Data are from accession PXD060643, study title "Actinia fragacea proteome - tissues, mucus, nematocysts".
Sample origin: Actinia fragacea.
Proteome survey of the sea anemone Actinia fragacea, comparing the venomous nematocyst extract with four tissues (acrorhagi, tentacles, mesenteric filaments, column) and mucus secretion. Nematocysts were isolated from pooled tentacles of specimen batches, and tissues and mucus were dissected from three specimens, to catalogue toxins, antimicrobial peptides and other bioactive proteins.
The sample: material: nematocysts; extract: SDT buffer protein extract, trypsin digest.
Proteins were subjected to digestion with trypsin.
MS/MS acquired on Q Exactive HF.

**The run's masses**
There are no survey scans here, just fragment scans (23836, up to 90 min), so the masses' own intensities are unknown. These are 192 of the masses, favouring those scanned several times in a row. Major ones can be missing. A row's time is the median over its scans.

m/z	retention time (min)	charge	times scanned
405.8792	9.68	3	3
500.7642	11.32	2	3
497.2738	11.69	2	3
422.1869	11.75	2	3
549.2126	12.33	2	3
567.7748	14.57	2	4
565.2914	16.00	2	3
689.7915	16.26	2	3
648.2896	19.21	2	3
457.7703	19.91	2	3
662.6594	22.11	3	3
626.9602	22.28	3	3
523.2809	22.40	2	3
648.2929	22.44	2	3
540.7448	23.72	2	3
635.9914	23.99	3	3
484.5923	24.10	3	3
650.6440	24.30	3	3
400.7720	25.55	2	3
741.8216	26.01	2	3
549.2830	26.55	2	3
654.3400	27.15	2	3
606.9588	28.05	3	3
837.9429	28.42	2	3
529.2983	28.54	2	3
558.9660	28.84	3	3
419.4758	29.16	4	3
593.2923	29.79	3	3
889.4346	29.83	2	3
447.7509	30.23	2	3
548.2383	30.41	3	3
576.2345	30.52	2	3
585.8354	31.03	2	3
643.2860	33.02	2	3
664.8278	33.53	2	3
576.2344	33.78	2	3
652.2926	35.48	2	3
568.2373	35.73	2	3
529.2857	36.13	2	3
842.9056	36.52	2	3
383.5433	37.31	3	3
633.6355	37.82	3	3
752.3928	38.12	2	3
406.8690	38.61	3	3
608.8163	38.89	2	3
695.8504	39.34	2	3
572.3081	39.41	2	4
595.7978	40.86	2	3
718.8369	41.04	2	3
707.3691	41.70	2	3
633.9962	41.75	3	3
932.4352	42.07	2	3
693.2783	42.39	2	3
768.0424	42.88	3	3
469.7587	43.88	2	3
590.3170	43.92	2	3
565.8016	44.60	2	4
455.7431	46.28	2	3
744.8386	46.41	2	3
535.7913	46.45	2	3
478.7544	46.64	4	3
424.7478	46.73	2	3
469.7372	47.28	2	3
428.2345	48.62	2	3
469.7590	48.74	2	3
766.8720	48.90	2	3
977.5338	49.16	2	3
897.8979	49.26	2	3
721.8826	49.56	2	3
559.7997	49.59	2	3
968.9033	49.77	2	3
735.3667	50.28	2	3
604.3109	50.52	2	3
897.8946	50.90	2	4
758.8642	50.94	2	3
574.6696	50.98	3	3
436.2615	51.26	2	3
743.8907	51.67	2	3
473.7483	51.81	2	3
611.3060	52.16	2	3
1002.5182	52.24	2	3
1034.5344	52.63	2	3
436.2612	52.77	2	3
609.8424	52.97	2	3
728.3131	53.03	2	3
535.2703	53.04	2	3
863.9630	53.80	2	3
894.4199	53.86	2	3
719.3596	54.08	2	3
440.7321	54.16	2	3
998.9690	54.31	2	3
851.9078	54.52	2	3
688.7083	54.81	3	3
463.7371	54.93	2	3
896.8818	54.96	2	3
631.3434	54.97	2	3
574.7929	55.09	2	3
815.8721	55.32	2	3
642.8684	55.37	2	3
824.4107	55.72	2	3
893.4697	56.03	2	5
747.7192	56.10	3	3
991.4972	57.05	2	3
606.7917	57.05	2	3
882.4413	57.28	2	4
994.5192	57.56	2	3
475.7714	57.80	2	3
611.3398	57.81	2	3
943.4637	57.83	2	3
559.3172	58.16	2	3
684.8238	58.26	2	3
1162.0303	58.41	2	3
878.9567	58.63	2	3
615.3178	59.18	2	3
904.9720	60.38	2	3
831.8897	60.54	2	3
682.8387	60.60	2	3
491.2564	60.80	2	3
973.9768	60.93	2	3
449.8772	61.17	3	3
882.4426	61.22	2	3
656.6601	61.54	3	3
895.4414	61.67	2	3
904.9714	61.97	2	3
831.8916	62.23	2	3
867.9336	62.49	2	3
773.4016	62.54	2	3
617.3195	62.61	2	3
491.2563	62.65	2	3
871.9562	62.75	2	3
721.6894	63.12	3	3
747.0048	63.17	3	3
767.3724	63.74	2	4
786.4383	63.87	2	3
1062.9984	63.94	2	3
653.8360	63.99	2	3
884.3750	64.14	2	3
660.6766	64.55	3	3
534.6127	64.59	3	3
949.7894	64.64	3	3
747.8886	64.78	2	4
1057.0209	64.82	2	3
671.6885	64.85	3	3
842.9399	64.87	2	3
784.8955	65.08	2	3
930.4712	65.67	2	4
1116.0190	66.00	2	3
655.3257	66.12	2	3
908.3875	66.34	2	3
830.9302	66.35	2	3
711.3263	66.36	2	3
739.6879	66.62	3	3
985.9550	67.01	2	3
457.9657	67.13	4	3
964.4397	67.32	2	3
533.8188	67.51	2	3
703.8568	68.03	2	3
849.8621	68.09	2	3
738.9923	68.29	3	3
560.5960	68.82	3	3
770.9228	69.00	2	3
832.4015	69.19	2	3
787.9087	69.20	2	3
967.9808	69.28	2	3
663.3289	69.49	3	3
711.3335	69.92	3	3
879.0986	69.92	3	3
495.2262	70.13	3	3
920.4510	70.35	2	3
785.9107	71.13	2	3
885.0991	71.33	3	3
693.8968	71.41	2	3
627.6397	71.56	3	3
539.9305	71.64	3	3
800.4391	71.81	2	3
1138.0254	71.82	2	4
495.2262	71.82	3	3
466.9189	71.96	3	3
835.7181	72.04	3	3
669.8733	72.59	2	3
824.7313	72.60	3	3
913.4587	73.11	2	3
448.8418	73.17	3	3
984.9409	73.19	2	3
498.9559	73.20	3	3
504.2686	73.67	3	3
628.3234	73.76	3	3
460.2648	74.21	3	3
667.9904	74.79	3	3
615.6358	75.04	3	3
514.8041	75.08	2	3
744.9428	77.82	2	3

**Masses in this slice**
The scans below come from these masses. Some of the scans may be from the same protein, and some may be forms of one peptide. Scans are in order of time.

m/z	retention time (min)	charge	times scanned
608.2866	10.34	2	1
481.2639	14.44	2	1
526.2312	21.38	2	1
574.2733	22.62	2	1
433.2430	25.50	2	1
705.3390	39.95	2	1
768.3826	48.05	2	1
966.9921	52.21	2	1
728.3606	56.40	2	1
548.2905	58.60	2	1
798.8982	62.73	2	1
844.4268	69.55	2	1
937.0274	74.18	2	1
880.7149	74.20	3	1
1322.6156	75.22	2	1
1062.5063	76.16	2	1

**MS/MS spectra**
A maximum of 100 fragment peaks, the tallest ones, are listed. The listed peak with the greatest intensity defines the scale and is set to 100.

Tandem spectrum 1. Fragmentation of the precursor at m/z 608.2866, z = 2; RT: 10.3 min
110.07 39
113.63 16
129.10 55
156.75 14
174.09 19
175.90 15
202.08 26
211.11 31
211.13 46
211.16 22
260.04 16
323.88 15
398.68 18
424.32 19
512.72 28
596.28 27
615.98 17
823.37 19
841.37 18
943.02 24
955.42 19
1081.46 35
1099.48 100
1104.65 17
Peak assignments: -
Peptide: no reliable match

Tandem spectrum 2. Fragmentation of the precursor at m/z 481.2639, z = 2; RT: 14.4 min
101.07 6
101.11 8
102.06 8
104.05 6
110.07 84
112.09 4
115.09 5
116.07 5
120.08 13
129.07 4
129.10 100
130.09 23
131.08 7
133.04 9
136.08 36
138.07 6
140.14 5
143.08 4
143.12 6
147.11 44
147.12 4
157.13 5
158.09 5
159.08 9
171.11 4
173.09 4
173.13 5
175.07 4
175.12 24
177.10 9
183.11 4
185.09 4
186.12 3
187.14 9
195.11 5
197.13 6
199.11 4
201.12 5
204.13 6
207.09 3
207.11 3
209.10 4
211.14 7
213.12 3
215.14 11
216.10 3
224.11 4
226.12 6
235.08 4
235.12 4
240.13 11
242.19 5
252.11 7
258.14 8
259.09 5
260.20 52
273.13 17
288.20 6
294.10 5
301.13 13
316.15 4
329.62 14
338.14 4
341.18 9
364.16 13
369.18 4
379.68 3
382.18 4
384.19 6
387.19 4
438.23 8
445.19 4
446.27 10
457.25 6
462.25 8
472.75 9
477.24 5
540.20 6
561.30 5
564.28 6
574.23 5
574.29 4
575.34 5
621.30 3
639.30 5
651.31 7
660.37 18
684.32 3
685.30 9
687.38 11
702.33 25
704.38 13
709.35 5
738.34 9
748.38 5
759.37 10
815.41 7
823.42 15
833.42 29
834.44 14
Peak assignments:
y1-H2O: 129.10
y2: 260.20
y1: 147.11
y7: 833.42
b6: 702.33
y1-NH3: 130.09
y6: 704.38
b2-H2O: 240.13
p-NH3(2+): 472.75
b6-NH3: 685.30
a1: 101.11
y4: 462.25
b2: 258.14
immonium E: 102.06
b7: 815.41
y5: 575.34
y2-H2O: 242.19
b3-H2O: 369.18
internal EISD: 445.19
b3: 387.19
internal ISD: 316.15
b6-H2O: 684.32
Peptide: KEEISDLK
Posterior probability: 98%
Apparently also in the isolation window: GC[Carbamidomethyl]HNAYSSSIC[Carbamidomethyl]GK (3+, m/z 480.87): y2 204.13, y3 364.16, y4 477.24, b5 540.20, y5 564.28, y6 651.31, y7 738.34

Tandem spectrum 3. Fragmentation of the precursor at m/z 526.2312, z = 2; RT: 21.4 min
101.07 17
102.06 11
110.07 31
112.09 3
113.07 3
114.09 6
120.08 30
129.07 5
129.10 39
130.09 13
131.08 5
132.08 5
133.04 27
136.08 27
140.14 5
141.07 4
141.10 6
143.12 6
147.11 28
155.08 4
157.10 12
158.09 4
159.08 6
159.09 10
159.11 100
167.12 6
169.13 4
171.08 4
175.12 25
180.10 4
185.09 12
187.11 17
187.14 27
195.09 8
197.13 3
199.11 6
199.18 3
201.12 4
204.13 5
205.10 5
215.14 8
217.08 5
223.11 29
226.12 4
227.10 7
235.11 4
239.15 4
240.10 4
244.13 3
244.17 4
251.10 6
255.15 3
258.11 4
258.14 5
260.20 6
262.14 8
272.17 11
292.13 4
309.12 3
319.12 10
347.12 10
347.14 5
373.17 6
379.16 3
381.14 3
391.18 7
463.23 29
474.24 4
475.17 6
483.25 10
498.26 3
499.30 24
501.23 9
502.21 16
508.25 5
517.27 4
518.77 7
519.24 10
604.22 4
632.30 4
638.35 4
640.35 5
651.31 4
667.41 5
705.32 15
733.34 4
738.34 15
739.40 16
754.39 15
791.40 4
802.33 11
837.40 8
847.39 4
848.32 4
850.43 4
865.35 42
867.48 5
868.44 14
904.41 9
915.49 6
Peak assignments:
a2: 159.11
y6: 865.35
y1-H2O: 129.10
y1: 147.11
immonium C(cam): 133.04
b2: 187.11
immonium Q: 101.07
y4-NH3: 502.21
y5: 705.32
y1-NH3: 130.09
immonium E: 102.06
immonium W: 159.09
y4: 519.24
y4-H2O: 501.23
y2: 262.14
y3: 391.18
internal C[Carbamidomethyl]WQ: 475.17
y3-H2O: 373.17
b3: 347.14
y6-NH3: 848.32
internal C[Carbamidomethyl]WQE: 604.22
y2-H2O: 244.13
Peptide: SVC[Carbamidomethyl]WQEDK
Posterior probability: 99%

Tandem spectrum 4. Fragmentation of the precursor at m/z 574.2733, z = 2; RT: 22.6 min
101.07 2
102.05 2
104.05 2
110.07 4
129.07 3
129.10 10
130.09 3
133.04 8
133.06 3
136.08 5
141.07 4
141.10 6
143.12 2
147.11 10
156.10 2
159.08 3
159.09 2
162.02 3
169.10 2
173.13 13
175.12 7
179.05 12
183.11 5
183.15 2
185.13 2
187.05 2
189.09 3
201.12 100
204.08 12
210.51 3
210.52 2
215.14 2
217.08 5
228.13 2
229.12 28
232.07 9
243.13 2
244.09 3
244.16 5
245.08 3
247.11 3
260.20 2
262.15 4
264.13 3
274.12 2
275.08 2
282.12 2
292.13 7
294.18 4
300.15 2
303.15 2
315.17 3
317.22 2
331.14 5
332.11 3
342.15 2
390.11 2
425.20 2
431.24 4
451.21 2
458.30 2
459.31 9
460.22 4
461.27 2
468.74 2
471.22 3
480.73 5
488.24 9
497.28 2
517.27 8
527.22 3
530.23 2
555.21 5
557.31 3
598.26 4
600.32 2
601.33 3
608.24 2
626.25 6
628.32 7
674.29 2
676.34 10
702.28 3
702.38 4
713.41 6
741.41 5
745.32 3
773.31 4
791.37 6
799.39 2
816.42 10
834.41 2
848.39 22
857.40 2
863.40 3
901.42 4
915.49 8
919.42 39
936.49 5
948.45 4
Peak assignments:
a2: 201.12
y9: 919.42
b2: 229.12
y8: 848.39
y1-H2O: 129.10
y6: 676.34
y1: 147.11
y7: 791.37
internal DT: 217.08
y3: 431.24
immonium H: 110.07
y2: 294.18
y9-H2O: 901.42
y9(2+): 460.22
internal AG: 129.07
y1-NH3: 130.09
internal AGD: 244.09
internal TS: 189.09
b3: 300.15
internal AG-CO: 101.07
internal IA: 185.13
y9-H2O(2+): 451.21
internal GHF: 342.15
internal SGH: 282.12
Peptide: DIAGDTSGHFK
Posterior probability: 99%

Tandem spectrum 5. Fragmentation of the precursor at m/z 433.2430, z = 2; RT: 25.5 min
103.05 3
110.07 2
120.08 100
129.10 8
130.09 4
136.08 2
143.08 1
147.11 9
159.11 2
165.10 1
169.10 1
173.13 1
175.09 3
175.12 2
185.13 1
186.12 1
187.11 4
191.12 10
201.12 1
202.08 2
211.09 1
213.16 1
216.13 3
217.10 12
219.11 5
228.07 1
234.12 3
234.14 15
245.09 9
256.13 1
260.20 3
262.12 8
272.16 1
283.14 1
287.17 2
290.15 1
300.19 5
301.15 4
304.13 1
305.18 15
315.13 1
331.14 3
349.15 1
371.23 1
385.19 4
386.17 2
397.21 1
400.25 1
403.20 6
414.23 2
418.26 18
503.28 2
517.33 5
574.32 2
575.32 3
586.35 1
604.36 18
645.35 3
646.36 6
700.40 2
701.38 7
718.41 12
Peak assignments:
immonium F: 120.08
y6: 604.36
y4: 418.26
y3: 305.18
y2: 234.14
y7: 718.41
b2-NH3: 245.09
y1: 147.11
y1-H2O: 129.10
b2: 262.12
y7-NH3: 701.38
y5: 517.33
internal SVL: 300.19
internal NSV: 301.15
y1-NH3: 130.09
internal SV: 187.11
y2-H2O: 216.13
a2: 234.12
b3-H2O: 331.14
internal SV-CO: 159.11
y7-H2O: 700.40
internal NSVL: 414.23
internal NS: 202.08
y3-H2O: 287.17
y4-H2O: 400.25
internal SVLA: 371.23
y4-NH3(2+): 201.12
internal LA: 185.13
b3: 349.15
y6-H2O: 586.35
internal NSV-H2O: 283.14
internal LAS: 272.16
internal VL: 213.16
internal SV-H2O: 169.10
Peptide: FNSVLASK
Posterior probability: 99%
Apparently also in the isolation window: AFAAGADIK (2+, m/z 432.23): b2 219.11, y2 260.20, b3 290.15, y5 503.28, y6 574.32, y7 645.35

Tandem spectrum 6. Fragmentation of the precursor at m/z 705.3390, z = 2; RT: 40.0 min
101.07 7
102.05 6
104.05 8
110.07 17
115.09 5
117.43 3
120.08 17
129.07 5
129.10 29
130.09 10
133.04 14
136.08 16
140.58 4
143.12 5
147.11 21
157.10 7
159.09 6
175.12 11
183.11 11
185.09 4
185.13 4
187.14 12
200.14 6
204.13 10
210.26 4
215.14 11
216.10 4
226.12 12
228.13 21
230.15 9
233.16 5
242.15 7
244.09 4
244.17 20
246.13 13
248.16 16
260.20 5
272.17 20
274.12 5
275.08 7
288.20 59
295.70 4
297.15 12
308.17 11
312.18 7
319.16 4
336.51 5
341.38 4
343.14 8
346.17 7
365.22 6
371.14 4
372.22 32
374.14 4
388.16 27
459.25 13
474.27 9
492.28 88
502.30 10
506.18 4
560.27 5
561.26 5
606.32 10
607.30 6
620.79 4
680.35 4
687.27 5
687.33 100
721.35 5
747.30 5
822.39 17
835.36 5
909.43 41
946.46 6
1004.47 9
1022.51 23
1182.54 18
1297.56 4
Peak assignments:
y8: 909.43
y3: 372.22
y1-H2O: 129.10
b3: 388.16
y9: 1022.51
b2: 228.13
y1: 147.11
y10: 1182.54
immonium F: 120.08
y7: 822.39
immonium C(cam): 133.04
y4: 459.25
y5: 606.32
y1-NH3: 130.09
immonium Q: 101.07
a2: 200.14
y6: 721.35
b3-NH3: 371.14
Peptide: INC[Carbamidomethyl]LSTDFSPQK
Posterior probability: 99%

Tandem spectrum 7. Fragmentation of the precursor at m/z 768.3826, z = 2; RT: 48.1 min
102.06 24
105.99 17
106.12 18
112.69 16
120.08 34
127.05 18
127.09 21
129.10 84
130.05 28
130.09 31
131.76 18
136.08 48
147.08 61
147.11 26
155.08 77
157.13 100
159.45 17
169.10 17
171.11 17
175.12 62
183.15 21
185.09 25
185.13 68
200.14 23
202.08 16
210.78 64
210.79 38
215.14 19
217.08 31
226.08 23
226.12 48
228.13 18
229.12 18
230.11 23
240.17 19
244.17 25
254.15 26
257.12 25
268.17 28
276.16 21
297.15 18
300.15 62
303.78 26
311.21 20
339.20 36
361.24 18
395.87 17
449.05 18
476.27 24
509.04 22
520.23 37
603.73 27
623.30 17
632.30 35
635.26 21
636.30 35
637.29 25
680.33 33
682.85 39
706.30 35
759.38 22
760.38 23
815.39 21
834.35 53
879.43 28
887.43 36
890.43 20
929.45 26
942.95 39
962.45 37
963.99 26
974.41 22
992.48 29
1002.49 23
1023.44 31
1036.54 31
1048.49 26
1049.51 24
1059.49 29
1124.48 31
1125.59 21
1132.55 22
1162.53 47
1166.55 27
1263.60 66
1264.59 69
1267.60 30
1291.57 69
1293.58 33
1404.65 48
Peak assignments:
y1-H2O: 129.10
b2: 155.08
b4: 339.20
y1-NH3: 130.09
y10: 1036.54
y12: 1267.60
b11: 1059.49
b3: 268.17
y1: 147.11
y4: 476.27
immonium E: 102.06
y2: 276.16
a2: 127.09
a4: 311.21
a3: 240.17
Peptide: GPIAC[Carbamidomethyl]GIM[Oxidation]ATASLEK at M+1
Posterior probability: 80%
Alternative assignments: something unlisted, 20%

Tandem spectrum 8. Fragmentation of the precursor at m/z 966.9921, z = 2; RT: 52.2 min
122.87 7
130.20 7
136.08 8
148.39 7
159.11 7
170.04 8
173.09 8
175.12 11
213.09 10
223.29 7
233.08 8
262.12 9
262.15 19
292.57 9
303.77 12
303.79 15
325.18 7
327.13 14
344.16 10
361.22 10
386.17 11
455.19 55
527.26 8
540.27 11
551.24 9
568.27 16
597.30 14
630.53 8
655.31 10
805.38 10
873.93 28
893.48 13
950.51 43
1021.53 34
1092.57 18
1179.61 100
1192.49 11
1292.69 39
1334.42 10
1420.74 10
Peak assignments:
y11: 1179.61
internal PDNQ: 455.19
y8: 950.51
y12: 1292.69
y9: 1021.53
y16(2+): 873.93
y2: 262.15
y10: 1092.57
internal PDNQI: 568.27
internal PDN: 327.13
y7: 893.48
y1: 175.12
y3: 361.22
internal PD: 213.09
y13: 1420.74
immonium Y: 136.08
a2: 159.11
Peptide: SVPDNQISAAGYQQLVSR
Posterior probability: 99%

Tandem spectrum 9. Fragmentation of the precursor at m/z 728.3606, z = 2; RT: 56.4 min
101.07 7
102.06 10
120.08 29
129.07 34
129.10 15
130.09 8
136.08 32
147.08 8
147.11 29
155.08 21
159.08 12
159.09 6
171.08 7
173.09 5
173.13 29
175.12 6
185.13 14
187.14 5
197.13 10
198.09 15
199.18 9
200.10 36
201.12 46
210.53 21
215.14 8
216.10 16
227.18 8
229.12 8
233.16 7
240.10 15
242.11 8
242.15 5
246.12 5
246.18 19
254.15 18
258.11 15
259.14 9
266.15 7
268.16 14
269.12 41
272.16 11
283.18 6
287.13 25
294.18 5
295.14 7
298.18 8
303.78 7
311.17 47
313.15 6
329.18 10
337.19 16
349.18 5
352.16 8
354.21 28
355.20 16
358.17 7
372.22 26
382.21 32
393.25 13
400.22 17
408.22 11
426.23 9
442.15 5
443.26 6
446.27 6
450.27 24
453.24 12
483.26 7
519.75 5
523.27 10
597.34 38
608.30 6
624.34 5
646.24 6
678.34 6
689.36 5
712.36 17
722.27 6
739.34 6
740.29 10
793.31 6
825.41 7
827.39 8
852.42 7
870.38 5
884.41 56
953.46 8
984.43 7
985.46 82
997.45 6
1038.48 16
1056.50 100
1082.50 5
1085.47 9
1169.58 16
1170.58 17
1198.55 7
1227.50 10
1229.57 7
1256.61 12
Peak assignments:
y10: 1056.50
y9: 985.46
y8: 884.41
internal SL: 201.12
b4-H2O: 269.12
y5: 597.34
b3: 200.10
b2: 129.07
b5-H2O: 382.21
immonium F: 120.08
internal SL-CO: 173.13
y1: 147.11
a5: 372.22
b4: 287.13
y4: 450.27
internal AT-H2O: 155.08
y2: 246.18
internal ASL-H2O: 254.15
y11 M+1: 1170.58
b5: 400.22
y6: 712.36
y10-H2O: 1038.48
y11: 1169.58
internal GAS: 216.10
internal GAS-H2O: 198.09
y1-H2O: 129.10
internal LA: 185.13
y3: 393.25
y12: 1256.61
b6-H2O: 453.24
internal AS: 159.08
internal ASL: 272.16
internal GASL: 329.18
a4: 259.14
internal FGF: 352.16
y7: 827.39
y1-NH3: 130.09
a2: 101.07
y10-H2O(2+): 519.75
internal AT: 173.09
Peptide: AGASLATGDDFGFVK
Posterior probability: 99%

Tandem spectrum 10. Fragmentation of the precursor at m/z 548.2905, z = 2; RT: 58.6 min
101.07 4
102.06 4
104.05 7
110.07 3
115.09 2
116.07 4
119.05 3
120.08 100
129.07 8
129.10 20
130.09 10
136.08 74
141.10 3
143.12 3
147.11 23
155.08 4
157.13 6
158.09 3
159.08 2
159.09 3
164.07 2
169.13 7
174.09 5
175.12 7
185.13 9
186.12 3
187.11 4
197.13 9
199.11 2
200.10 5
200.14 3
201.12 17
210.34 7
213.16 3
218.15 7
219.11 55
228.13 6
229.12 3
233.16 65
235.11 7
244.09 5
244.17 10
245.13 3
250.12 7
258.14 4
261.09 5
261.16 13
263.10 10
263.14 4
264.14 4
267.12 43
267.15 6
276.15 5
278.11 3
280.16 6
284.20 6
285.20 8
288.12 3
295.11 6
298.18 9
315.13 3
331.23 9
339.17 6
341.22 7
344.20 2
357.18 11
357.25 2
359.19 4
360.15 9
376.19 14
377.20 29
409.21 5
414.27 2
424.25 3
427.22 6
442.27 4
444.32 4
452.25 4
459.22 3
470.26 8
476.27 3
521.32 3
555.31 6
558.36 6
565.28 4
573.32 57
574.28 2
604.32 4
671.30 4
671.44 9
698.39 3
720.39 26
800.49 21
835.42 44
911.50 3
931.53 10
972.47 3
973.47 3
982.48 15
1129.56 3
Peak assignments:
immonium F: 120.08
a2: 233.16
y5: 573.32
y7: 835.42
y3: 377.20
y6: 720.39
y1: 147.11
y1-H2O: 129.10
internal VT: 201.12
y8: 982.48
b3: 376.19
b2: 261.16
y1-NH3: 130.09
internal FD: 263.10
internal PV: 197.13
internal DFP: 360.15
internal PVT: 298.18
internal PV-CO: 169.13
internal FD-CO: 235.11
y5-H2O: 555.31
internal PVT-H2O: 280.16
internal PVTE: 427.22
y2: 276.15
y7-H2O(2+): 409.21
y2-H2O: 258.14
y3-H2O: 359.19
immonium E: 102.06
internal DFPV: 459.22
internal FP: 245.13
y4: 476.27
internal FPV: 344.20
Peptide: LFDFPVTEK
Posterior probability: 99%

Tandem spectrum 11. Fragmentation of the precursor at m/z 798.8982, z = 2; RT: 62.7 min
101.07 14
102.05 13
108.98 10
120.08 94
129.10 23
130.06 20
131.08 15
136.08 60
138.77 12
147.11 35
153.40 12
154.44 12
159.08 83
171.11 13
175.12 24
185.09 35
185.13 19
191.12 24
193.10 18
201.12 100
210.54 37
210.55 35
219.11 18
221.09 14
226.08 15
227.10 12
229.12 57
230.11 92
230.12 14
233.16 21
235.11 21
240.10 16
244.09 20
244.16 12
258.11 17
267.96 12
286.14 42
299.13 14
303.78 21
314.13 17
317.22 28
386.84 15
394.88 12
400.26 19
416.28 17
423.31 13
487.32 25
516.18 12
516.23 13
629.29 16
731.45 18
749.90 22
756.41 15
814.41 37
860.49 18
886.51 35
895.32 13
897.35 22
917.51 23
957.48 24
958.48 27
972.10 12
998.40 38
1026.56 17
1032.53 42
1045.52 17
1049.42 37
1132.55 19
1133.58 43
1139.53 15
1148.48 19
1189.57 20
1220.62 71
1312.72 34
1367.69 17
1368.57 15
Peak assignments:
immonium F: 120.08
b3: 230.11
b2: 159.08
y12: 1220.62
y11: 1133.58
y10: 1032.53
y1: 147.11
y3: 317.22
y5: 487.32
y9: 917.51
y1-H2O: 129.10
y7: 731.45
y8: 860.49
y13: 1367.69
y4: 416.28
a2: 131.08
immonium E: 102.05
Peptide: SAAFSTDGEMLAVGLK
Posterior probability: 99%

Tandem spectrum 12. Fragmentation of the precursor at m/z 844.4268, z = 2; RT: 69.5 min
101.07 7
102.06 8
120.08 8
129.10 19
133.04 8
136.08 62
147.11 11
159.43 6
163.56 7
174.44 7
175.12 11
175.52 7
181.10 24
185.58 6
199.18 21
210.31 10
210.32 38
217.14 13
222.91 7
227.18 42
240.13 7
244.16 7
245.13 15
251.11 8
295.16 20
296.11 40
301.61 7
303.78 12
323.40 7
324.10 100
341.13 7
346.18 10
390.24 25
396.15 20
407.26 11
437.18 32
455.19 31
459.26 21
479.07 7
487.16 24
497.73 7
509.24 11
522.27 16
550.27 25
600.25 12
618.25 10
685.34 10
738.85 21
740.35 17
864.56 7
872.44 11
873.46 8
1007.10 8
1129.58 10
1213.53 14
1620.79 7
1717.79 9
Peak assignments: -
Peptide: not identified

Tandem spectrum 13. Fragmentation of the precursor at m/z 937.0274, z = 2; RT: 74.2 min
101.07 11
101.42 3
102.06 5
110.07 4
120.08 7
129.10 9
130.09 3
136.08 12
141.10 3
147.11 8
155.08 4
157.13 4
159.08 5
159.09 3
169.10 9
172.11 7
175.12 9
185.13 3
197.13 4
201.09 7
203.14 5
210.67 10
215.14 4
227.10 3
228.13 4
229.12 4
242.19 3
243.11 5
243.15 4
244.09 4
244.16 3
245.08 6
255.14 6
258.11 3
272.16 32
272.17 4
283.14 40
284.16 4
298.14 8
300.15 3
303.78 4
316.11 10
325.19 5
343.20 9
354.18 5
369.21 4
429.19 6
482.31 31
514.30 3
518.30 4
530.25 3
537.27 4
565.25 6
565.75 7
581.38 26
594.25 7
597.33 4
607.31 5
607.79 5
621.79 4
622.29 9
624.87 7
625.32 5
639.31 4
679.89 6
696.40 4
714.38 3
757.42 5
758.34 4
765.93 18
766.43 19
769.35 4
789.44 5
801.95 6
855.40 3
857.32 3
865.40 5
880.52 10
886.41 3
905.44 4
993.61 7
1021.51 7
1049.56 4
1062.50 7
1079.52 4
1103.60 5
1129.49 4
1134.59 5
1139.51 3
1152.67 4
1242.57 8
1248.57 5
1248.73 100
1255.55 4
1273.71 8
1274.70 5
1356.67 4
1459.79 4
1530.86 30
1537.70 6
Peak assignments:
y12: 1248.73
internal PGQ: 283.14
b3: 272.16
y4: 482.31
y15: 1530.86
y5: 581.38
y15(2+) M+1: 766.43
y15(2+): 765.93
immonium Q: 101.07
y8: 880.52
b4: 343.20
internal AP: 169.10
y1: 175.12
y12(2+): 624.87
y9: 993.61
y13-H2O(2+): 679.89
b7-H2O: 607.31
b7: 625.32
b4-H2O: 325.19
b2: 159.08
internal APGQ: 354.18
y15-NH3(2+): 757.42
internal TL: 215.14
internal VP: 197.13
internal PG: 155.08
internal PGTL: 369.21
internal LA-CO: 157.13
a7: 597.33
y6: 696.40
a3: 244.16
internal LA: 185.13
internal IAD: 300.15
internal AP-CO: 141.10
Peptide: TGLAPGQPGTLIADVPPIR
Posterior probability: 98%

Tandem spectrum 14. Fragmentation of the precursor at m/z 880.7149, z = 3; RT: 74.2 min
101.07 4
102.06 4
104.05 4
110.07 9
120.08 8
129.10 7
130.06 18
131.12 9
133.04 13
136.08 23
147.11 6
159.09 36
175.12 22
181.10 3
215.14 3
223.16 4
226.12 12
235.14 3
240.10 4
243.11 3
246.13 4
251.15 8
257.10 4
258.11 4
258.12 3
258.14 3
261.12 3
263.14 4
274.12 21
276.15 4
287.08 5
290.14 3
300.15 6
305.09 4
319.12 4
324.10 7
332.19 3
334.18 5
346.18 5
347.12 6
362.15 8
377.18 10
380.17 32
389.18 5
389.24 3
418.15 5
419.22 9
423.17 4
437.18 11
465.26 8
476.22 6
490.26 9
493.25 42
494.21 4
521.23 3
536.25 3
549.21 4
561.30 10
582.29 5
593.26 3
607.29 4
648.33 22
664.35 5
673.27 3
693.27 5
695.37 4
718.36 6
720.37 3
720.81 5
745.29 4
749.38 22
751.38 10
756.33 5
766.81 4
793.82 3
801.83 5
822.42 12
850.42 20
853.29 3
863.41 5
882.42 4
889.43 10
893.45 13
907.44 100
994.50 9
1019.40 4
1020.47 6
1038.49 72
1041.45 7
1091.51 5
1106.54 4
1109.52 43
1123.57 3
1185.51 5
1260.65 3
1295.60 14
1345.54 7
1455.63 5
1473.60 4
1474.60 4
Peak assignments:
y9: 907.44
y10: 1038.49
y11: 1109.52
b4: 493.25
immonium W: 159.09
b3: 380.17
immonium Y: 136.08
y1: 175.12
y7: 749.38
y6: 648.33
y8: 850.42
y12: 1295.60
immonium C(cam): 133.04
internal PQ: 226.12
y5: 561.30
y9-H2O: 889.43
y3: 377.18
immonium H: 110.07
y4: 490.26
internal HI: 251.15
a4: 465.26
b3-H2O: 362.15
b11: 1345.54
b8: 1041.45
internal YC[Carbamidomethyl]: 324.10
b6: 718.36
y10-H2O: 1020.47
b4-NH3: 476.22
internal C[Carbamidomethyl]W: 347.12
internal PQY: 389.18
y11-H2O: 1091.51
b13(2+): 801.83
internal C[Carbamidomethyl]WA: 418.15
b7-H2O: 863.41
internal PQYC[Carbamidomethyl]GS: 693.27
b10: 1185.51
y13: 1455.63
internal C[Carbamidomethyl]GS-H2O: 287.08
internal C[Carbamidomethyl]GS: 305.09
internal C[Carbamidomethyl]W-CO: 319.12
immonium Q: 101.07
internal HI-CO: 223.16
internal PQYC[Carbamidomethyl]: 549.21
immonium M: 104.05
b11(2+): 673.27
b10(2+): 593.26
y2: 290.14
internal WA: 258.12
b2: 243.11
b8(2+): 521.23
Peptide: NQHIPQYC[Carbamidomethyl]GSC[Carbamidomethyl]WAMGTTSALSDR
Posterior probability: 99%

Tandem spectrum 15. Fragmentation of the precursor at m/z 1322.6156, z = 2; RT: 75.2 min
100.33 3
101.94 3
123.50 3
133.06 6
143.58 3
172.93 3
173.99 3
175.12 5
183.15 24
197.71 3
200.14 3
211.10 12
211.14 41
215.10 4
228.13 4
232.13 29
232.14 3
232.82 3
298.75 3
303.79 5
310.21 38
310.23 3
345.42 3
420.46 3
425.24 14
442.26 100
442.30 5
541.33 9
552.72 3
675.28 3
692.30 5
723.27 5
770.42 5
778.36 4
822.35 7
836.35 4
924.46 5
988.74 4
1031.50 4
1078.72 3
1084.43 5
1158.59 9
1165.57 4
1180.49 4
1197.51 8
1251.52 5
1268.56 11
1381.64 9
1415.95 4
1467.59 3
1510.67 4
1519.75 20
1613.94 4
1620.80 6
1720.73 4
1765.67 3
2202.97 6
Peak assignments:
y4: 442.26
internal PI: 211.14
internal VPI: 310.21
y2: 232.13
internal PI-CO: 183.15
y4-NH3: 425.24
b12: 1268.56
b13: 1381.64
y5: 541.33
b11: 1197.51
y1: 133.06
b21: 2202.97
b10: 1084.43
b7: 692.30
b12-NH3: 1251.52
b14: 1510.67
internal NL: 228.13
b11-NH3: 1180.49
y2-NH3: 215.10
b7-NH3: 675.28
internal NL-CO: 200.14
Peptide: YDGGKGNDYNLAIESGC[Carbamidomethyl]AFAVPIVN
Posterior probability: 90%

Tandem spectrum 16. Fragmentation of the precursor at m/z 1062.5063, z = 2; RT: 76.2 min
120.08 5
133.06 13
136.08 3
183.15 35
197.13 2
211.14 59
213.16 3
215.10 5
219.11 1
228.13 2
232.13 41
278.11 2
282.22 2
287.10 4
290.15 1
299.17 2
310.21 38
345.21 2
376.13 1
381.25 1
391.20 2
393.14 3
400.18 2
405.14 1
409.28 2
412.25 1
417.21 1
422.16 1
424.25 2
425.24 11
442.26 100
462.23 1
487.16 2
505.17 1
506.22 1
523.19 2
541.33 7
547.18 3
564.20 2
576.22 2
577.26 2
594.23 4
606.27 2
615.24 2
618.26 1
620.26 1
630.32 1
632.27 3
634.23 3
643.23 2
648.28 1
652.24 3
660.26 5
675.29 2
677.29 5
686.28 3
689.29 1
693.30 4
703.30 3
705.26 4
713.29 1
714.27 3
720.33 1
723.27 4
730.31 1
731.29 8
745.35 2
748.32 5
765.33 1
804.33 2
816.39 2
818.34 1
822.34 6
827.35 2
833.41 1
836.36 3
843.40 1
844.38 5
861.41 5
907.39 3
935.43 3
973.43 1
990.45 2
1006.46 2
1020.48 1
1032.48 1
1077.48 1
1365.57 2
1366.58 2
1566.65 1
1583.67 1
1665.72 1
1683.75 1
Relative to scan 15, this peptide measures about 520.22 Da lighter. The peaks in common include that scan's y1, y2, y4 and y5. Moved by the same mass: that scan's b10 to 564.20 (b5 here), b11 to 677.29 (b6 here), b12 to 748.32 (b7 here), b13 to 861.41 (b8 here), b14 to 990.45 (b9 here).
Peak assignments:
y4: 442.26
internal PI: 211.14
y2: 232.13
internal VPI: 310.21
internal PI-CO: 183.15
y1: 133.06
y4-NH3: 425.24
b7-NH3: 731.29
y5: 541.33
b6: 677.29
b7: 748.32
y2-NH3: 215.10
b6-NH3: 660.26
b8: 861.41
immonium F: 120.08
b8-NH3: 844.38
b3: 287.10
b5-NH3: 547.18
internal IV: 213.16
immonium Y: 136.08
internal NDY: 393.14
internal VP: 197.13
internal NLA: 299.17
b9: 990.45
b5: 564.20
b13 M+1: 1366.58
b13: 1365.57
y3: 345.21
internal YNL: 391.20
internal VPIV: 409.28
internal YN: 278.11
y4-H2O: 424.25
internal NL: 228.13
b9-NH3: 973.43
b15: 1583.67
internal AVPI: 381.25
internal SGC[Carbamidomethyl]A: 376.13
b8-H2O: 843.40
internal DYNL: 506.22
internal YNLA: 462.23
a7: 720.33
internal AFA: 290.15
internal AF: 219.11
b15-NH3: 1566.65
b16-NH3: 1665.72
b7-H2O: 730.31
internal NLAI: 412.25
a8: 833.41
b10: 1077.48
Peptide: GNDYNLAIESGC[Carbamidomethyl]AFAVPIVN
Posterior probability: 99%

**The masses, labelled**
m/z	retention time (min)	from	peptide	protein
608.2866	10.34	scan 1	unlabelled	-
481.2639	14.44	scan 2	KEEISDLK	Echinoderm microtubule-associated protein-like 6 (A0A6P8IWD2)
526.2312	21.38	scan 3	SVC[Carbamidomethyl]WQEDK	Echinoderm microtubule-associated protein-like 6 (A0A6P8IWD2)
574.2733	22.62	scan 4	DIAGDTSGHFK	Annexin (A0A6P8HTJ7)
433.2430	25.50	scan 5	FNSVLASK	Annexin (A0A6P8HTJ7)
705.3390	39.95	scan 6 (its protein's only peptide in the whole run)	INC[Carbamidomethyl]LSTDFSPQK	Grainyhead-like protein 2 homolog isoform X1 (A0A6P8IAD2) (rests on one peptide)
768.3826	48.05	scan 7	GPIAC[Carbamidomethyl]GIM[Oxidation]ATASLEK at M+1 (uncertain)	cathepsin X (A0A6P8I3A7), if the peptide is right
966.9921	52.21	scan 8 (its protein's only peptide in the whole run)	SVPDNQISAAGYQQLVSR	Collagen alpha-6(VI) chain-like (A0A6P8J0L1) (rests on one peptide)
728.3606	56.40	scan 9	AGASLATGDDFGFVK	Echinoderm microtubule-associated protein-like 6 (A0A6P8IWD2)
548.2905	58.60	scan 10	LFDFPVTEK	Echinoderm microtubule-associated protein-like 6 (A0A6P8IWD2)
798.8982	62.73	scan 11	SAAFSTDGEMLAVGLK	Echinoderm microtubule-associated protein-like 6 (A0A6P8IWD2)
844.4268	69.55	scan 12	unlabelled	-
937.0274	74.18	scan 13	TGLAPGQPGTLIADVPPIR	Echinoderm microtubule-associated protein-like 6 (A0A6P8IWD2)
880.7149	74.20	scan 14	NQHIPQYC[Carbamidomethyl]GSC[Carbamidomethyl]WAMGTTSALSDR	cathepsin X (A0A6P8I3A7)
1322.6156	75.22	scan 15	YDGGKGNDYNLAIESGC[Carbamidomethyl]AFAVPIVN	cathepsin X (A0A6P8I3A7)
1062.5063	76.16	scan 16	GNDYNLAIESGC[Carbamidomethyl]AFAVPIVN	cathepsin X (A0A6P8I3A7)

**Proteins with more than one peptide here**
- Scans 2, 3, 9, 10, 11 and 13: 6 peptides of Echinoderm microtubule-associated protein-like 6 (LOC116305603, A0A6P8IWD2, Actinia tenebrosa). These scans cover residues 288-295, 949-967, 1086-1093, 1749-1764 and 1909-1932 of its 1974 residues.
- Scans 4 and 5: 2 peptides of Annexin (LOC116292804, A0A6P8HTJ7, Actinia tenebrosa). These scans cover residues 305-315 and 359-366 of its 485 residues.
- Scans 14, 15 and 16: 3 peptides of cathepsin X (LOC116298646, A0A6P8I3A7, Actinia tenebrosa). These scans cover residues 76-98 and 274-298 of its 298 residues. Scan 7 may belong here too.